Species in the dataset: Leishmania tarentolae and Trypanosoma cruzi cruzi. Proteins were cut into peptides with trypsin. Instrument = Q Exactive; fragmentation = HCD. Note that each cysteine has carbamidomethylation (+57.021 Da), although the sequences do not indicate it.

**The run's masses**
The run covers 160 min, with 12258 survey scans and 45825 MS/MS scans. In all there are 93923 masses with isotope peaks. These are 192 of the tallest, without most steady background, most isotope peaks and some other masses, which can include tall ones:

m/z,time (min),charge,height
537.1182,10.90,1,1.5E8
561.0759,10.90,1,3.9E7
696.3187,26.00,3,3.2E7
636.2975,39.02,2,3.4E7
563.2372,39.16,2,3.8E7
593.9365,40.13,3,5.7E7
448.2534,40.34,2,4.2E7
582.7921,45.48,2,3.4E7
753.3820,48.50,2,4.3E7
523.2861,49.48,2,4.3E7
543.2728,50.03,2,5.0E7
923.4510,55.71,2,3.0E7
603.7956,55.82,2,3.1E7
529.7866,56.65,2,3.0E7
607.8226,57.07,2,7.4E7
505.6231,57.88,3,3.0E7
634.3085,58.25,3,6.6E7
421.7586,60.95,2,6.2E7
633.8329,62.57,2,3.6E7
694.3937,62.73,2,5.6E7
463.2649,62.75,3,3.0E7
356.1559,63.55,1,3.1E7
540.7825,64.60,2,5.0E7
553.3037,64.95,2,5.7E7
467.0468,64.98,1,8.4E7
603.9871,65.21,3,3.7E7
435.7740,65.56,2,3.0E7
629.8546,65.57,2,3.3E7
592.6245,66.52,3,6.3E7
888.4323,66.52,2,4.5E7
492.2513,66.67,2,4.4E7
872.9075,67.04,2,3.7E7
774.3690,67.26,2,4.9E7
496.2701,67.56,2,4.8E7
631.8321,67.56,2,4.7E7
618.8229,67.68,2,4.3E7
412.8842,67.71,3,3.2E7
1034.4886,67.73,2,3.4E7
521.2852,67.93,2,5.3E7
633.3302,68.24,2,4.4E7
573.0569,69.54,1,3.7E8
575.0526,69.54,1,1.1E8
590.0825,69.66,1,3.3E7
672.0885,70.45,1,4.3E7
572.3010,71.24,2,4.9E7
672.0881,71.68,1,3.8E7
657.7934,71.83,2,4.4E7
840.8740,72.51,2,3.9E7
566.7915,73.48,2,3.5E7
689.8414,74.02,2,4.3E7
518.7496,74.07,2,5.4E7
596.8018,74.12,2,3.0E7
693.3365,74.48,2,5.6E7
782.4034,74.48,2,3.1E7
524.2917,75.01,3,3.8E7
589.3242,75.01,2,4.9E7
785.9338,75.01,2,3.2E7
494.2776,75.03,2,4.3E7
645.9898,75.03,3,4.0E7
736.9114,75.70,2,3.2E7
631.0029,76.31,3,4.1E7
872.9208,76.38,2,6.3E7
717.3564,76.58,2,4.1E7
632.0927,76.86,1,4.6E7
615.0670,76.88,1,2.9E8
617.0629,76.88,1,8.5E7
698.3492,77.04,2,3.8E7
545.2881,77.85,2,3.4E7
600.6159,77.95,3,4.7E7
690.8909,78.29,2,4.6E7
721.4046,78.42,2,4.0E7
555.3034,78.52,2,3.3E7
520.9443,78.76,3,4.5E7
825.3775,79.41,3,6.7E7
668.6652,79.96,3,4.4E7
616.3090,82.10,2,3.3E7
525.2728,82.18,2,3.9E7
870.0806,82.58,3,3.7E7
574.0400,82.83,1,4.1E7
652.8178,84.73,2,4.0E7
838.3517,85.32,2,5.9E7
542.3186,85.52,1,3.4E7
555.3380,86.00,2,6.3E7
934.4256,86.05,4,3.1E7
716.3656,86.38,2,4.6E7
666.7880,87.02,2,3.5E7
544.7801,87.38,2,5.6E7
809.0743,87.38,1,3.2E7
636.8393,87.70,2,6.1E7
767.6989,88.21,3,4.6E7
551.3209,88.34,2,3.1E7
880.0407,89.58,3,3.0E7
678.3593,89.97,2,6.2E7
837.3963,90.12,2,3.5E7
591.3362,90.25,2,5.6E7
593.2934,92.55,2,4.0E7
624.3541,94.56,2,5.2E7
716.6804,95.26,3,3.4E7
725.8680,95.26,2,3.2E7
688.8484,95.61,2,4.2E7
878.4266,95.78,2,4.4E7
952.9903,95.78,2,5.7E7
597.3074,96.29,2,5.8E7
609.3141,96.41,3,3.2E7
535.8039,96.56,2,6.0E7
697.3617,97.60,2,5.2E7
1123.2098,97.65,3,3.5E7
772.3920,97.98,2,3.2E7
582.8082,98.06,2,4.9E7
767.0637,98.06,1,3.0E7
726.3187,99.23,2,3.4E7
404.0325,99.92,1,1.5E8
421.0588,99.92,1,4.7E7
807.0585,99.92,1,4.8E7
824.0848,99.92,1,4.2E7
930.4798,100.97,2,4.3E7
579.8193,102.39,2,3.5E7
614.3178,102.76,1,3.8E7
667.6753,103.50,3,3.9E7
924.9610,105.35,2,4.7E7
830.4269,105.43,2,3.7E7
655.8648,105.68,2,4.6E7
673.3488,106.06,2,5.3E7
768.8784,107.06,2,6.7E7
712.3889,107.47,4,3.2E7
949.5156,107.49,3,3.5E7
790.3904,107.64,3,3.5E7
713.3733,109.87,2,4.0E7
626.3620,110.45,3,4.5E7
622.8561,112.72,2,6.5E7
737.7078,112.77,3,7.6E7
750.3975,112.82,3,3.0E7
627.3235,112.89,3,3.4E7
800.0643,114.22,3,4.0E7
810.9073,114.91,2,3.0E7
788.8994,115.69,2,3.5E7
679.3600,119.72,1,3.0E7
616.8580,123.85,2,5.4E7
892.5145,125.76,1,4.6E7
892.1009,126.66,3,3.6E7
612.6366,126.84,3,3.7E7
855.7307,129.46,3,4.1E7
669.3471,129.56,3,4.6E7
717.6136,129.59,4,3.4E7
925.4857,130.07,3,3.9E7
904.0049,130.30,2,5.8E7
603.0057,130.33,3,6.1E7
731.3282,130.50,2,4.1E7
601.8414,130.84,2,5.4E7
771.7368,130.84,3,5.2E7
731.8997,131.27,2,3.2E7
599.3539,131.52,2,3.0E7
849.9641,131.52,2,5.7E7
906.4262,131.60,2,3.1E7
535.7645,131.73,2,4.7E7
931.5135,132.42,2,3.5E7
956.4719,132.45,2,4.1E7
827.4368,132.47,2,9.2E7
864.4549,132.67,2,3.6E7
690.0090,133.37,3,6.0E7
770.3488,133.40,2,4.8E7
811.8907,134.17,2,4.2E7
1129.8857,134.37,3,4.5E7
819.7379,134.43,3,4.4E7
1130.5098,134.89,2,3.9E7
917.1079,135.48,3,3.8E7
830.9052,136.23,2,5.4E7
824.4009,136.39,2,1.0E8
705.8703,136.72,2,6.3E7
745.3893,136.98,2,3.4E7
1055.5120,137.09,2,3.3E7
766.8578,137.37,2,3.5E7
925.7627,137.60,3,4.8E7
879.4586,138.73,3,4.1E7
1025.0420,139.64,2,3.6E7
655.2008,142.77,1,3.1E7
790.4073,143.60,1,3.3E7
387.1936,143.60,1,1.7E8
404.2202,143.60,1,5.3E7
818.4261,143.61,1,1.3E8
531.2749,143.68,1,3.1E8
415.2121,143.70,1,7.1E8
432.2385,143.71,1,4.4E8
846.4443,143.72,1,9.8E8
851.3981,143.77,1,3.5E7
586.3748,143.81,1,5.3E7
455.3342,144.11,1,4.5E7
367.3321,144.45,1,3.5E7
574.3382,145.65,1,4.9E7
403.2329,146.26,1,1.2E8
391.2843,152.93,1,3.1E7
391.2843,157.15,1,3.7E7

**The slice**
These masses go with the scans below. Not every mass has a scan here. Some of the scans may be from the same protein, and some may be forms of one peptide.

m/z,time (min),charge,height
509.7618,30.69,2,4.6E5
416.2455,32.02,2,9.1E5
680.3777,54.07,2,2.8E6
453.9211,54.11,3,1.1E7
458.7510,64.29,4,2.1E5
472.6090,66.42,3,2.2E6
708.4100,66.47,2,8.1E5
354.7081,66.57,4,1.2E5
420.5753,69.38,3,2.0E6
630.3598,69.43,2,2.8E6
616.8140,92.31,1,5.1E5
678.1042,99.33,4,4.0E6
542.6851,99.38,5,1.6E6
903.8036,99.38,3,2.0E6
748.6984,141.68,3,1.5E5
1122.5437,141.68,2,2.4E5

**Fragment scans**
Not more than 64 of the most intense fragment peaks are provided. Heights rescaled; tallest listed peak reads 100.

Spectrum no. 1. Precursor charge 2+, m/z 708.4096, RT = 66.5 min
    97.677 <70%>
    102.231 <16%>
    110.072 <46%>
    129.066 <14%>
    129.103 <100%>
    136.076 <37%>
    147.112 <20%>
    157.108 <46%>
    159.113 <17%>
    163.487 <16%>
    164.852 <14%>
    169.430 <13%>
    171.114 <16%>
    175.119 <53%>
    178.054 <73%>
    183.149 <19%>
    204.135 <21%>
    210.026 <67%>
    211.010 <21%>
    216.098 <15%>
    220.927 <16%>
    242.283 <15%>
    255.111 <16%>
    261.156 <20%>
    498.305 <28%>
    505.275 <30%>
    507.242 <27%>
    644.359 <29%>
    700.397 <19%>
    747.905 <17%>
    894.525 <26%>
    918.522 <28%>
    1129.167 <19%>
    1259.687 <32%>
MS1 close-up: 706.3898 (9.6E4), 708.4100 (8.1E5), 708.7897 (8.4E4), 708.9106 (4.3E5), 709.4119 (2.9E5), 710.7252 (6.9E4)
Proposed sequence: RIVEGSRLPFGGK
Conf.: near certain, 99%
Alternatives: none close
Annotation: 147.112 y_1, 204.135 y_2, 261.156 y_3, 505.275 y_5, 918.522 y_9, 1259.687 y_12, 498.305 b_4, 129.103 y_1-H2O, 894.525 b_8-NH3

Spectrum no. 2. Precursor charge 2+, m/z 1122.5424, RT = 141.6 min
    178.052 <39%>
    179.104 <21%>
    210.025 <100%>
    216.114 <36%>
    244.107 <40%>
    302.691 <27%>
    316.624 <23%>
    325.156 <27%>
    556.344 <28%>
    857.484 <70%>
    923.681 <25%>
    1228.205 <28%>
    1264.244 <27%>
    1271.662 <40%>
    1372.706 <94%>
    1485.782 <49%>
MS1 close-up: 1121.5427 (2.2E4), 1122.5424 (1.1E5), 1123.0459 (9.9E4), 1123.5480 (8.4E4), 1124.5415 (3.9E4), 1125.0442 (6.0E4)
Proposed sequence: GWGEAEEITDAEVGAIEQALR
Conf.: very likely, 90%
Alternatives: none close
Annotation: 857.484 y_8, 1271.662 y_12, 1372.706 y_13, 1485.782 y_14, 244.107 b_2, 216.114 a_2

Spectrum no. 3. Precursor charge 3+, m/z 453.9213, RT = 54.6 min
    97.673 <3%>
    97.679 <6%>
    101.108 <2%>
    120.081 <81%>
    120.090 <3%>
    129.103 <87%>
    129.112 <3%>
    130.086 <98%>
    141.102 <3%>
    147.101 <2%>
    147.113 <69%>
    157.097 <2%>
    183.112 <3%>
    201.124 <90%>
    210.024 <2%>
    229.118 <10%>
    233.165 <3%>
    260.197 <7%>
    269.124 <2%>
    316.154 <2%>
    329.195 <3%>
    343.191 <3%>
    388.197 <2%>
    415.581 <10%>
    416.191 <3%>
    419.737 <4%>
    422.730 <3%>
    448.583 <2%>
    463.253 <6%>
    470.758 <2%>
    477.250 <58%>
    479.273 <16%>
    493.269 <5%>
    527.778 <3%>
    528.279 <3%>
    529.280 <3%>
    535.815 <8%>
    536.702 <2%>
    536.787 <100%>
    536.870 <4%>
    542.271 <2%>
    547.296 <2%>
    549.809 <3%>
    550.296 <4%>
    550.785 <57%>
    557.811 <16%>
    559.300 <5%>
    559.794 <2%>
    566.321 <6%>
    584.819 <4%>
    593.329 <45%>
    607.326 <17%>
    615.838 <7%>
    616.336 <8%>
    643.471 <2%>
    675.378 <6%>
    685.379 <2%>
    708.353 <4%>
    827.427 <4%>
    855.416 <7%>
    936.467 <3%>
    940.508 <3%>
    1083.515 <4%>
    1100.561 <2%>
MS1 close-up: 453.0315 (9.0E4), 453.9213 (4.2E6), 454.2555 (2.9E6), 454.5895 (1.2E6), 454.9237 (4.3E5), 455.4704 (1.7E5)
Proposed sequence: DISGRRPGNFIK
Conf.: near certain, 99%
Alternatives: none close
Annotation: 147.113 y_1, 260.197 y_2, 675.378 y_6, 566.321 y_10 2+, 415.581 y_11 3+, 229.118 b_2, 316.154 b_3, 529.280 b_5, 685.379 b_6, 343.191 b_6 2+, 477.250 b_9 2+, 1100.561 b_10, 550.785 b_10 2+, 607.326 b_11 2+, 129.103 y_1-H2O, 130.086 y_1-NH3, 557.811 y_10-NH3 2+, 936.467 b_9-NH3, 542.271 b_10-NH3 2+, 201.124 a_2, 269.124 internal PGN, 416.191 internal PGNF, 101.108 immonium K, 120.081 immonium F, 129.112 immonium R

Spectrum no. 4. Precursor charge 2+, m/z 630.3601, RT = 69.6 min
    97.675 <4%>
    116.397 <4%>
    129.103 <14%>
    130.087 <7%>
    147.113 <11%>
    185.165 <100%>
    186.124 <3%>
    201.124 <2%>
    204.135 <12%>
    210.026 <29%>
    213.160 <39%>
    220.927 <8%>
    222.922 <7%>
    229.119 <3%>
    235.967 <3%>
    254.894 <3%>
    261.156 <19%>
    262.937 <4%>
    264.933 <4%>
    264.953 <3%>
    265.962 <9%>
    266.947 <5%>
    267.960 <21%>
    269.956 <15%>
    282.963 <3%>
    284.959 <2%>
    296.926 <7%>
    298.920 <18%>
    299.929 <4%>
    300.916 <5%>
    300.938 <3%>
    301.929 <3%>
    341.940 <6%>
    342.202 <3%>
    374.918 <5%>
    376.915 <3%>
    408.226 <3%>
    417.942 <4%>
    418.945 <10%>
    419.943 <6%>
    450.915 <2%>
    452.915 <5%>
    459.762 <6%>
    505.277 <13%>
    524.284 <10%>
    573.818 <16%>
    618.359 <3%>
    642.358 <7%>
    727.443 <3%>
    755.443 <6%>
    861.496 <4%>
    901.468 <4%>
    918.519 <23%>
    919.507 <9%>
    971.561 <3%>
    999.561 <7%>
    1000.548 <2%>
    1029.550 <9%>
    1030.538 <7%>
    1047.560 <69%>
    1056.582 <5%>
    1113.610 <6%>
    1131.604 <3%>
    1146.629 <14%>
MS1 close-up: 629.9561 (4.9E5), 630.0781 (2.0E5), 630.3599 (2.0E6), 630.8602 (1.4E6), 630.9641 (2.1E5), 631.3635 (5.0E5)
Compared with scan 1, the neutral mass is about 156.10 Da lighter. The peaks in common include that scan's y_1, y_2, y_3, y_5 and y_9. Shifted by that mass: scan 1's b_4 to 342.202 (b_3 here).
Proposed sequence: IVEGSRLPFGGK
Conf.: near certain, 99%
Alternatives: none close
Annotation: 147.113 y_1, 204.135 y_2, 261.156 y_3, 408.226 y_4, 505.277 y_5, 618.359 y_6, 861.496 y_8, 918.519 y_9, 459.762 y_9 2+, 1047.560 y_10, 524.284 y_10 2+, 1146.629 y_11, 573.818 y_11 2+, 213.160 b_2, 342.202 b_3, 642.358 b_6, 755.443 b_7, 999.561 b_9, 1056.582 b_10, 1113.610 b_11, 129.103 y_1-H2O, 130.087 y_1-NH3, 186.124 y_2-H2O, 1029.550 y_10-H2O, 1030.538 y_10-NH3, 185.165 a_2, 727.443 a_7, 201.124 internal VE-CO, 229.119 internal VE

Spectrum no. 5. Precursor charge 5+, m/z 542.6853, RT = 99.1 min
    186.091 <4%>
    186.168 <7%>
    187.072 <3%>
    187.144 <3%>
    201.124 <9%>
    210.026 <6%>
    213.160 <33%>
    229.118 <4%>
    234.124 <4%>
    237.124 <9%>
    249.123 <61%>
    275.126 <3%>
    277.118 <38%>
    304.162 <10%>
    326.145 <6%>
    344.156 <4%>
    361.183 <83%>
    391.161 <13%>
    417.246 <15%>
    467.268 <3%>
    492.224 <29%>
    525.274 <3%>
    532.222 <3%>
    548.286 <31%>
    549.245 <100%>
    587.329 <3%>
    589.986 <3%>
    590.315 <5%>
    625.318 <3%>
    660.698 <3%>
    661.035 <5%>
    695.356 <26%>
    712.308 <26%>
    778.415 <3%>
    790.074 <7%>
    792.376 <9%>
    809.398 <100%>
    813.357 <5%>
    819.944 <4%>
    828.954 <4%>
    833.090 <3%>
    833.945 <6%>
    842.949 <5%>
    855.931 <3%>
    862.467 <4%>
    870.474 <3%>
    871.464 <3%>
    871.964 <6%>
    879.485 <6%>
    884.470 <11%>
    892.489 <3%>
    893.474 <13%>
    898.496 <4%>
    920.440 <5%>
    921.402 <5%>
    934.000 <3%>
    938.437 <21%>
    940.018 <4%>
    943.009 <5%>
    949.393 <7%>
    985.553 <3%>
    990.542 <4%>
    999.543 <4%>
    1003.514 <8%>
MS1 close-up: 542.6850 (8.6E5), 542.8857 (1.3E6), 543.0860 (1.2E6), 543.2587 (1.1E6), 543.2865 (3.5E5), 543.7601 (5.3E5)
Proposed sequence: IVEGSRLPFGGKRPPFGTTYGMGER
Conf.: very likely, 90%
Alternatives: none close
Annotation: 304.162 y_2, 361.183 y_3, 492.224 y_4, 549.245 y_5, 275.126 y_5 2+, 712.308 y_6, 813.357 y_7, 855.931 y_16 2+, 790.074 y_22 3+, 833.090 y_23 3+, 213.160 b_2, 898.496 b_17 2+, 344.156 y_3-NH3, 532.222 y_5-NH3, 940.018 b_18-H2O 2+, 990.542 b_19-H2O 2+, 187.072 internal EG, 201.124 internal VE-CO, 229.118 internal VE
Probably mixed in: FENFMIER, 2+, precursor 543.26. Ions: 277.118 b_2, 391.161 b_3, 417.246 y_3, 548.286 y_4, 695.356 y_5, 809.398 y_6, 938.437 y_7

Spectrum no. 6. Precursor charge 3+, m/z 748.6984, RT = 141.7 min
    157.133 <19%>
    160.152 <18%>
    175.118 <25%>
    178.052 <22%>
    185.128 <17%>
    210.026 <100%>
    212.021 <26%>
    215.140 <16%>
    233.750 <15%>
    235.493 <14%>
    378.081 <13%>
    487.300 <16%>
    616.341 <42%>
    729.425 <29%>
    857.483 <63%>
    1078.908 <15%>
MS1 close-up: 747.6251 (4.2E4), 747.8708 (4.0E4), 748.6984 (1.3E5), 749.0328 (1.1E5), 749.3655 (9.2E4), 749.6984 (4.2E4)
Proposed sequence: GWGEAEEITDAEVGAIEQALR
Conf.: very likely, 90%
Alternatives: none close
Annotation: 175.118 y_1, 487.300 y_4, 616.341 y_5, 729.425 y_6, 857.483 y_8

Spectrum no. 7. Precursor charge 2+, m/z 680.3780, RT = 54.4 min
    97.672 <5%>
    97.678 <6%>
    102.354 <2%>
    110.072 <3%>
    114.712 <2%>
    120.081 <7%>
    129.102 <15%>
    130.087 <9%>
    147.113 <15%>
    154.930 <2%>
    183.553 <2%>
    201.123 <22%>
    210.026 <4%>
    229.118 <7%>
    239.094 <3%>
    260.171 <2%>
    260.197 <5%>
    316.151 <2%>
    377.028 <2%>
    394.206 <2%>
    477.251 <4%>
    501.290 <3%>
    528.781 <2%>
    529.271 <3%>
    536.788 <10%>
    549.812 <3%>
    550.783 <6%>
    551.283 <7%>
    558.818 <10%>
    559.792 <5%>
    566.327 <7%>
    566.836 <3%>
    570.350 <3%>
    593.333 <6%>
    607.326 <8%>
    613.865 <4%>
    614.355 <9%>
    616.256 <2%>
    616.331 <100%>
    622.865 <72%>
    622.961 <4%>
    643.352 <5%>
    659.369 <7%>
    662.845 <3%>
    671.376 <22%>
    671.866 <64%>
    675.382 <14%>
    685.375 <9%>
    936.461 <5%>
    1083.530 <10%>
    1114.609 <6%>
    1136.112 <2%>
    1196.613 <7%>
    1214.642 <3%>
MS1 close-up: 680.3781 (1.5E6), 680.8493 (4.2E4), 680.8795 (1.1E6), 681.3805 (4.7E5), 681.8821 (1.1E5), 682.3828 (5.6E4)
The same neutral mass as scan 3, at another charge and at about the same time. Shared peaks include scan 3's b_6, b_9 2+, b_10 2+, b_11 2+, y_1, y_2, y_6 and y_10 2+.
Proposed sequence: DISGRRPGNFIK
Conf.: near certain, 99%
Alternatives: none close
Annotation: 147.113 y_1, 260.197 y_2, 675.382 y_6, 566.327 y_10 2+, 622.865 y_11 2+, 229.118 b_2, 316.151 b_3, 529.271 b_5, 685.375 b_6, 477.251 b_9 2+, 550.783 b_10 2+, 607.326 b_11 2+, 129.102 y_1-H2O, 130.087 y_1-NH3, 1114.609 y_10-NH3, 613.865 y_11-H2O 2+, 614.355 y_11-NH3 2+, 936.461 b_9-NH3, 1083.530 b_10-NH3, 1196.613 b_11-NH3, 201.123 a_2, 671.376 p-H2O 2+, 671.866 p-NH3 2+, 120.081 immonium F, 551.283 b_10 2+ isotope

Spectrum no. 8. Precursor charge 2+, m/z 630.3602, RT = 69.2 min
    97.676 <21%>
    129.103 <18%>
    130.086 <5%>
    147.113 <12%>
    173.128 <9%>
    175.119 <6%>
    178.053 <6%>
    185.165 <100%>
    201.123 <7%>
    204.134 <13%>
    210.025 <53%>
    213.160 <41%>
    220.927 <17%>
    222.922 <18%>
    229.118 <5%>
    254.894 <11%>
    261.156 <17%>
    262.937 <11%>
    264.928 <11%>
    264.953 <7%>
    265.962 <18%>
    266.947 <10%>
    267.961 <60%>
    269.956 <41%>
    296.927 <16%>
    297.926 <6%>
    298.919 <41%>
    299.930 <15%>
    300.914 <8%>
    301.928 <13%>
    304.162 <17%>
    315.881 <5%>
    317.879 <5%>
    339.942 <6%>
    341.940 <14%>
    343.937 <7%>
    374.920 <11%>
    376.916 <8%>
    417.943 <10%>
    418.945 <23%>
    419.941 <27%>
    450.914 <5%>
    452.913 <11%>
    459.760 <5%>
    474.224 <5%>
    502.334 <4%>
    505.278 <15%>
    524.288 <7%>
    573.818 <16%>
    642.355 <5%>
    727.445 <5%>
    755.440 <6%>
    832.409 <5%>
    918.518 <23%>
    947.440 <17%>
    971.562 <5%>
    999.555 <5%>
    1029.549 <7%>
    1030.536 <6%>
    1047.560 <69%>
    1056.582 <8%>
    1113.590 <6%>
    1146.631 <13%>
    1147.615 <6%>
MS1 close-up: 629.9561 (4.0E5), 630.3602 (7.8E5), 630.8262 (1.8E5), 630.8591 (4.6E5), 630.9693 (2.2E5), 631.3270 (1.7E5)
Same precursor as scan 4 and at about the same time. Recurring here: that scan's y_3, y_5, y_9, y_9 2+, y_10, y_10 2+, y_11 and y_11 2+.
Proposed sequence: IVEGSRLPFGGK
Conf.: near certain, 99%
Alternatives: none close
Annotation: 147.113 y_1, 204.134 y_2, 261.156 y_3, 505.278 y_5, 918.518 y_9, 459.760 y_9 2+, 1047.560 y_10, 524.288 y_10 2+, 1146.631 y_11, 573.818 y_11 2+, 213.160 b_2, 642.355 b_6, 755.440 b_7, 999.555 b_9, 1056.582 b_10, 129.103 y_1-H2O, 130.086 y_1-NH3, 1029.549 y_10-H2O, 1030.536 y_10-NH3, 185.165 a_2, 727.445 a_7, 971.562 a_9

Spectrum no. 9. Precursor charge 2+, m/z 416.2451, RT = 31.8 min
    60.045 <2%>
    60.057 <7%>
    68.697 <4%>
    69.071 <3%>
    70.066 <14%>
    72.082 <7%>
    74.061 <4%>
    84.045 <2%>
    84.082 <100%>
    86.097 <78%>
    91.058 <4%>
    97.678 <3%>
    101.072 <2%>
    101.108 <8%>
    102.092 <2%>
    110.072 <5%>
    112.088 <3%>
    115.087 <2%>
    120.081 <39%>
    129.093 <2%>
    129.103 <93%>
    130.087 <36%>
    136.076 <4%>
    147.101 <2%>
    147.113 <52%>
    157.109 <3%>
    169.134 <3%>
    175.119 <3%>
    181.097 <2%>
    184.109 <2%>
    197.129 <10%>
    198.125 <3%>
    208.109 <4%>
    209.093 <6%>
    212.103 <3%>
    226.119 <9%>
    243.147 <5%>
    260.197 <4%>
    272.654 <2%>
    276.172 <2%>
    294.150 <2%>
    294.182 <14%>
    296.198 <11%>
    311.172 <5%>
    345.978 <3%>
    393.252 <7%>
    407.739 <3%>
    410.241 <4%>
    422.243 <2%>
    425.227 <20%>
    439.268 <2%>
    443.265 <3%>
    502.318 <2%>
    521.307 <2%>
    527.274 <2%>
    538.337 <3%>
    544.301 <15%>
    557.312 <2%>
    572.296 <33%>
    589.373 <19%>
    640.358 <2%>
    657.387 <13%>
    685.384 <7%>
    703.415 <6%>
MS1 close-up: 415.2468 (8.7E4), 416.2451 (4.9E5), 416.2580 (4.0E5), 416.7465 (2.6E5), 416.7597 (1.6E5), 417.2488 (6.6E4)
Compared with scan 3, this peptide measures about 528.27 Da lighter. Shared peaks include that scan's y_1 and y_2. Shifted by that mass: scan 3's b_10 to 572.296 (b_5 here).
Proposed sequence: RPGNFIK
Conf.: very likely, 85%
Alternatives: none close
Annotation: 147.113 y_1, 260.197 y_2, 521.307 y_4, 425.227 b_4, 572.296 b_5, 685.384 b_6, 129.103 y_1-H2O, 130.087 y_1-NH3, 544.301 a_5, 657.387 a_6, 407.739 p-NH3 2+, 70.066 immonium P, 84.082 immonium K-NH3, 86.097 immonium L/I, 101.108 immonium K, 112.088 immonium R-NH3, 120.081 immonium F
Probably mixed in: KNPVVFK, 2+, precursor 416.26. Ions: 243.147 b_2, 294.182 y_2, 393.252 y_3, 439.268 b_4, 538.337 b_5, 589.373 y_5, 703.415 y_6

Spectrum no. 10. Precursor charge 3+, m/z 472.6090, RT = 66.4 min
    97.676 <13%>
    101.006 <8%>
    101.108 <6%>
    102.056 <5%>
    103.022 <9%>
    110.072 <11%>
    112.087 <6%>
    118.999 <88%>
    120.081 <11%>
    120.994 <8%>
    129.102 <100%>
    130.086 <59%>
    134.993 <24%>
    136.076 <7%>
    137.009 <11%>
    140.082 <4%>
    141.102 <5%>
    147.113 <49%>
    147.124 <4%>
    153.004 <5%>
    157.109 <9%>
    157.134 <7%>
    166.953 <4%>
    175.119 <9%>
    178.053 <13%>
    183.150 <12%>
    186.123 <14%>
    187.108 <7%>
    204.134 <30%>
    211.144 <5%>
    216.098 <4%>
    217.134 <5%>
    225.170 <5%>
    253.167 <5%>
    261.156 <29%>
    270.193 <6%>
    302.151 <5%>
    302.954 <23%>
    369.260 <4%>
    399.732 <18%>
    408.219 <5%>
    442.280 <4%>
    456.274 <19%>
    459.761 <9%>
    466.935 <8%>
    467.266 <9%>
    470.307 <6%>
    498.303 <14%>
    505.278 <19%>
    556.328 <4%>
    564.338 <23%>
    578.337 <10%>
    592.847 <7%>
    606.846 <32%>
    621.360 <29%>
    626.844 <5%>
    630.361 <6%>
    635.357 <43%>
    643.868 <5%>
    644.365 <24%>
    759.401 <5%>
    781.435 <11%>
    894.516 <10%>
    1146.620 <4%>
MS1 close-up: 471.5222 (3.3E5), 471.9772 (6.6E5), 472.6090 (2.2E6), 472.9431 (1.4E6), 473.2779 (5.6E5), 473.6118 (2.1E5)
The same neutral mass as scan 1, at another charge and at about the same time. Shared peaks include scan 1's b_4, y_1, y_2, y_3 and y_5.
Proposed sequence: RIVEGSRLPFGGK
Conf.: near certain, 99%
Alternatives: none close
Annotation: 147.113 y_1, 204.134 y_2, 261.156 y_3, 408.219 y_4, 505.278 y_5, 459.761 y_9 2+, 1146.620 y_11, 630.361 y_12 2+, 270.193 b_2, 369.260 b_3, 498.303 b_4, 399.732 b_7 2+, 456.274 b_8 2+, 578.337 b_10 2+, 606.846 b_11 2+, 635.357 b_12 2+, 129.102 y_1-H2O, 130.086 y_1-NH3, 186.123 y_2-H2O, 187.108 y_2-NH3, 621.360 y_12-H2O 2+, 253.167 b_2-NH3, 781.435 b_7-NH3, 894.516 b_8-NH3, 626.844 b_12-NH3 2+, 470.307 a_4, 466.935 p-NH3 3+, 183.150 internal LP-CO, 211.144 internal LP, 302.151 internal PFG, 101.108 immonium K, 102.056 immonium E, 112.087 immonium R-NH3, 120.081 immonium F, 467.266 p-NH3 3+ isotope

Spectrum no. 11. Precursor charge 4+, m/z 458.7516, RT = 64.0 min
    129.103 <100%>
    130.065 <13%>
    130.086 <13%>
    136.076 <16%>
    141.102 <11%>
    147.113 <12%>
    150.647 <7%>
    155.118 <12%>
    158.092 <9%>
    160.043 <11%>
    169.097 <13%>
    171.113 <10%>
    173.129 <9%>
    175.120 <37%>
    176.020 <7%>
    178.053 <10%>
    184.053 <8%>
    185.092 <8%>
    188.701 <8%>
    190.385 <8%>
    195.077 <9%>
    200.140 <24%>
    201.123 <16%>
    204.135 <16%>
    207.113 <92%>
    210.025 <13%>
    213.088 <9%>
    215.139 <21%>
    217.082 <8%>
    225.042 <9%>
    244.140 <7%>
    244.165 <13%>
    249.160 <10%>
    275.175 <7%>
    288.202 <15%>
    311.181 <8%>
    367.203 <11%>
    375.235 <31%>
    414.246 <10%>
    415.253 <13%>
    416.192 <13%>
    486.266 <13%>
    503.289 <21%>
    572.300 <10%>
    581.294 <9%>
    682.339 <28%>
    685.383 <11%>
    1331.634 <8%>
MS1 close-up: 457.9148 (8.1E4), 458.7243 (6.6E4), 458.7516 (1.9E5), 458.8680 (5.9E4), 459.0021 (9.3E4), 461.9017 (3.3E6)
Proposed sequence: RPGNFIKSPTETQSLR picked at isotope +1
Conf.: near certain, 99%
Alternatives: none close
Annotation: 175.120 y_1, 288.202 y_2, 375.235 y_3, 503.289 y_4, 367.203 y_6 2+, 311.181 b_3, 572.300 b_5, 685.383 b_6, 486.266 b_13 3+, 158.092 y_1-NH3, 416.192 internal PGNF

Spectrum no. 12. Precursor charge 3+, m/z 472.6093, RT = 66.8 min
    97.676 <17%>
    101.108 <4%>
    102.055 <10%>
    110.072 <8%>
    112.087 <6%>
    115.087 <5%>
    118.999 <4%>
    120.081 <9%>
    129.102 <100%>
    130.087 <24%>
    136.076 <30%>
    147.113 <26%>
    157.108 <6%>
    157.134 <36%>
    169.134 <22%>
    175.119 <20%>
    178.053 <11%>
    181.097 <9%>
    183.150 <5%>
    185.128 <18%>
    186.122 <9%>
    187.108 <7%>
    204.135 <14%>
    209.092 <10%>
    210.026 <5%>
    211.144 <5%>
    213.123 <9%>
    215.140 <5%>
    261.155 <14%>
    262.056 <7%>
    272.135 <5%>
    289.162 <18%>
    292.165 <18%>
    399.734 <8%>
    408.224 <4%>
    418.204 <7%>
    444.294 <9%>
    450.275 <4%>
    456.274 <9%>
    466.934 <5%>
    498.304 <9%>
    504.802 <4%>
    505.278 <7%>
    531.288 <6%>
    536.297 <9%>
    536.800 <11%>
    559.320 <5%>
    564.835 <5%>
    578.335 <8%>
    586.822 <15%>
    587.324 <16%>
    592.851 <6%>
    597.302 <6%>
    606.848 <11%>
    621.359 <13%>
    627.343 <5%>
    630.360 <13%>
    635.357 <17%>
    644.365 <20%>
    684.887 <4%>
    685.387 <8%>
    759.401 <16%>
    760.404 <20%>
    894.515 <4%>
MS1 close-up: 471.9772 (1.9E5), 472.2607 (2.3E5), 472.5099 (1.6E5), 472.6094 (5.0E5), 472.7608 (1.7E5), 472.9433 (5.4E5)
Same precursor as scan 10 and at about the same time. The peaks in common include scan 10's b_11 2+, b_12 2+, y_1, y_2, y_3, y_4, y_5 and y_12 2+.
Proposed sequence: RIVEGSRLPFGGK
Conf.: near certain, 99%
Alternatives: none close
Annotation: 147.113 y_1, 204.135 y_2, 261.155 y_3, 408.224 y_4, 505.278 y_5, 630.360 y_12 2+, 498.304 b_4, 399.734 b_7 2+, 456.274 b_8 2+, 504.802 b_9 2+, 578.335 b_10 2+, 606.848 b_11 2+, 635.357 b_12 2+, 129.102 y_1-H2O, 130.087 y_1-NH3, 186.122 y_2-H2O, 187.108 y_2-NH3, 621.359 y_12-H2O 2+, 894.515 b_8-NH3, 466.934 p-NH3 3+, 101.108 immonium K, 102.055 immonium E, 112.087 immonium R-NH3, 120.081 immonium F

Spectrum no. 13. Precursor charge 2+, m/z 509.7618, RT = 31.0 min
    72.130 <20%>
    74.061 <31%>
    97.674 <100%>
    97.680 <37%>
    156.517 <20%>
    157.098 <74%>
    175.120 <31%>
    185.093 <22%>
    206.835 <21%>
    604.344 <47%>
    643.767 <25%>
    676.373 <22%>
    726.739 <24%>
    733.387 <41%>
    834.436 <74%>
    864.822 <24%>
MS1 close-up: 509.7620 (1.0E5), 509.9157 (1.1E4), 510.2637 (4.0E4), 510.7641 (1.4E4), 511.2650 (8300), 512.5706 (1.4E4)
Proposed sequence: SPTETQSLR
Conf.: near certain, 99%
Alternatives: none close
Annotation: 175.120 y_1, 604.344 y_5, 733.387 y_6, 834.436 y_7, 185.093 b_2, 157.098 a_2, 74.061 immonium T

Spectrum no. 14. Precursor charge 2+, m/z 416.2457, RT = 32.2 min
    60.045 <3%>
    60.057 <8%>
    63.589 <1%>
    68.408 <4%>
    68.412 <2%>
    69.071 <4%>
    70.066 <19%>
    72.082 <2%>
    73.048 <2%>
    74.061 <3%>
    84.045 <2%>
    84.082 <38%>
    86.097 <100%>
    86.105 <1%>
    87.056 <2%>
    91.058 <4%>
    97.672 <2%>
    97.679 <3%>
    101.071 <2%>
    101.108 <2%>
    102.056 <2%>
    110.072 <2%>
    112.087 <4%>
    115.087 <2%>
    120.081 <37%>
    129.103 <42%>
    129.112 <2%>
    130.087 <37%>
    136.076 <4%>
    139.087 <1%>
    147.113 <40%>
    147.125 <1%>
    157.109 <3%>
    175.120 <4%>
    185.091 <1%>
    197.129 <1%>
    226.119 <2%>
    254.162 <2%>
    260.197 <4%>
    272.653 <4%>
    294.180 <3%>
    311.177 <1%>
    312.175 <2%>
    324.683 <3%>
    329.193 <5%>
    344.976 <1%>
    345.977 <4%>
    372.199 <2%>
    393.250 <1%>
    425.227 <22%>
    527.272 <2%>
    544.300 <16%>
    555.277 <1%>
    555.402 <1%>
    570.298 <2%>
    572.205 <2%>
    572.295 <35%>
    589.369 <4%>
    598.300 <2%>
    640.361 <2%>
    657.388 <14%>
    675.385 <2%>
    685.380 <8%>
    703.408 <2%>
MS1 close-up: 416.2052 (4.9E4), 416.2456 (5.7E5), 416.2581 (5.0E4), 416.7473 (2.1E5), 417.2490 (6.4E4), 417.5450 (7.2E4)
The same precursor as scan 9 and at about the same time. Shared peaks include that scan's b_4, b_5, b_6, y_1 and y_2.
Proposed sequence: RPGNFIK
Conf.: near certain, 99%
Alternatives: none close
Annotation: 147.113 y_1, 260.197 y_2, 675.385 y_6, 254.162 b_2, 425.227 b_4, 572.295 b_5, 685.380 b_6, 129.103 y_1-H2O, 130.087 y_1-NH3, 129.112 a_1, 544.300 a_5, 657.388 a_6, 70.066 immonium P, 84.082 immonium K-NH3, 86.097 immonium L/I, 87.056 immonium N, 101.108 immonium K, 112.087 immonium R-NH3, 120.081 immonium F

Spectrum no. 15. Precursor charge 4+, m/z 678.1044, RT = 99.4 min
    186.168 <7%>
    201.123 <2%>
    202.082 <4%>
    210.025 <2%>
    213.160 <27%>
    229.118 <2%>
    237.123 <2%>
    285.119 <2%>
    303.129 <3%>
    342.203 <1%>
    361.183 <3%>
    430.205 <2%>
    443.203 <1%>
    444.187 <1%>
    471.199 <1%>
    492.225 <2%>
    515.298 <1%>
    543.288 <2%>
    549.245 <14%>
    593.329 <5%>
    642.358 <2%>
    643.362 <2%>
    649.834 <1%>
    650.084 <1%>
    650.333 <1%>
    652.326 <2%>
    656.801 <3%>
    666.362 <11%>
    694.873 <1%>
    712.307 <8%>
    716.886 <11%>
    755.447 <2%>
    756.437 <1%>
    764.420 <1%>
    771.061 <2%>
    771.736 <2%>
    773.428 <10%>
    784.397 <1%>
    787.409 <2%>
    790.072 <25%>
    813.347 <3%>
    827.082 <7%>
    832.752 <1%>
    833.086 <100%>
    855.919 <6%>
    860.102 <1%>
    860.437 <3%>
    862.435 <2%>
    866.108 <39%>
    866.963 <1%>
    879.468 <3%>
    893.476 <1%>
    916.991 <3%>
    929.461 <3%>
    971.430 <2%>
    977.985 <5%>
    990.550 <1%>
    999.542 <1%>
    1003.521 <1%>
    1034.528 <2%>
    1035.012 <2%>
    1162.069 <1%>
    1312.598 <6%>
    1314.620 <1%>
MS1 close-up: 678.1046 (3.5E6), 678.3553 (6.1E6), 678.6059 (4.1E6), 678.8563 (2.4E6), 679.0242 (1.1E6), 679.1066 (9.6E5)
The same neutral mass as scan 5, in a different charge state and at about the same time. Shared peaks include that scan's y_3, y_4, y_5, y_6, y_7, y_16 2+, y_22 3+ and y_23 3+.
Proposed sequence: IVEGSRLPFGGKRPPFGTTYGMGER
Conf.: near certain, 99%
Alternatives: none close
Annotation: 361.183 y_3, 492.225 y_4, 549.245 y_5, 712.307 y_6, 813.347 y_7, 971.430 y_9, 1312.598 y_12, 656.801 y_12 2+, 855.919 y_16 2+, 929.461 y_17 2+, 977.985 y_18 2+, 652.326 y_18 3+, 1034.528 y_19 2+, 771.061 y_21 3+, 790.072 y_22 3+, 833.086 y_23 3+, 866.108 y_24 3+, 649.834 y_24 4+, 213.160 b_2, 342.203 b_3, 642.358 b_6, 755.447 b_7, 999.542 b_19 2+, 990.550 b_19-H2O 2+, 201.123 internal VE-CO, 229.118 internal VE, 430.205 internal EGSR, 650.084 y_24 4+ isotope, 650.333 y_24 4+ 2nd isotope

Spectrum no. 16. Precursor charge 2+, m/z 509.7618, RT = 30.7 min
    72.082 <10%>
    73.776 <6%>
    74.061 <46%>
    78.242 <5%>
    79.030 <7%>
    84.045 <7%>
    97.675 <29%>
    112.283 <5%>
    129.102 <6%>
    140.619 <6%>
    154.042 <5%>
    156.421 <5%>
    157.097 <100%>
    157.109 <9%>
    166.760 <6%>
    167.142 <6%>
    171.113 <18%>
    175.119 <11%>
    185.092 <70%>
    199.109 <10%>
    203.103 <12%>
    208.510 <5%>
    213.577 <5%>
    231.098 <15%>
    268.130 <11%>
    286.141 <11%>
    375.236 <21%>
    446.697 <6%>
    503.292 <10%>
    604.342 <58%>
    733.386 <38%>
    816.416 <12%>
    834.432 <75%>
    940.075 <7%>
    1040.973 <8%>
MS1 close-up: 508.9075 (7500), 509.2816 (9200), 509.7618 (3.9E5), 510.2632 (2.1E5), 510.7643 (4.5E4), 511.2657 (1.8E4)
Same precursor as scan 13 and at about the same time. Recurring here: scan 13's b_2, y_1, y_5, y_6 and y_7.
Proposed sequence: SPTETQSLR
Conf.: near certain, 99%
Alternatives: none close
Annotation: 175.119 y_1, 375.236 y_3, 503.292 y_4, 604.342 y_5, 733.386 y_6, 834.432 y_7, 185.092 b_2, 286.141 b_3, 157.109 y_1-H2O, 816.416 y_7-H2O, 268.130 b_3-H2O, 157.097 a_2, 171.113 internal PT-CO, 199.109 internal PT, 203.103 internal TE-CO, 231.098 internal TE, 74.061 immonium T, 84.045 immonium E-H2O

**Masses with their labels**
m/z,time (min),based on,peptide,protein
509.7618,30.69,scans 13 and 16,SPTETQSLR,Uncharacterized protein (A0A640KCQ4)
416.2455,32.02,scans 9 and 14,RPGNFIK,Uncharacterized protein (A0A640KCQ4)
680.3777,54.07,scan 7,DISGRRPGNFIK,Uncharacterized protein (A0A640KCQ4)
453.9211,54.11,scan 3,DISGRRPGNFIK,Uncharacterized protein (A0A640KCQ4)
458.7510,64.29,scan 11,RPGNFIKSPTETQSLR picked at isotope +1,Uncharacterized protein (A0A640KCQ4)
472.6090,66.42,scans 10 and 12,RIVEGSRLPFGGK,Uncharacterized protein (A0A640KCQ4)
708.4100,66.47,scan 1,RIVEGSRLPFGGK,Uncharacterized protein (A0A640KCQ4)
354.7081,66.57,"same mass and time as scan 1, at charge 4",RIVEGSRLPFGGK,Uncharacterized protein (A0A640KCQ4)
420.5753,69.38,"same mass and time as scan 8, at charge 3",IVEGSRLPFGGK,Uncharacterized protein (A0A640KCQ4)
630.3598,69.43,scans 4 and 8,IVEGSRLPFGGK,Uncharacterized protein (A0A640KCQ4)
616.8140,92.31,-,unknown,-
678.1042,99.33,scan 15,IVEGSRLPFGGKRPPFGTTYGMGER,Uncharacterized protein (A0A640KCQ4)
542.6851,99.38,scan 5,IVEGSRLPFGGKRPPFGTTYGMGER,Uncharacterized protein (A0A640KCQ4)
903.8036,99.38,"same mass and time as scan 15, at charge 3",IVEGSRLPFGGKRPPFGTTYGMGER,Uncharacterized protein (A0A640KCQ4)
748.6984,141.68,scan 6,GWGEAEEITDAEVGAIEQALR,Uncharacterized protein (A0A640KCQ4)
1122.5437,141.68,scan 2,GWGEAEEITDAEVGAIEQALR,Uncharacterized protein (A0A640KCQ4)

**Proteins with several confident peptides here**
- Scans 1, 2, 3, 4, 5, 6, 7, 8, 9, 10, 11, 12, 13, 14, 15 and 16: 8 peptides of Uncharacterized protein (LtaPh_1612200, A0A640KCQ4). These scans cover residues 922-963 and 993-1018 of its 1813 residues.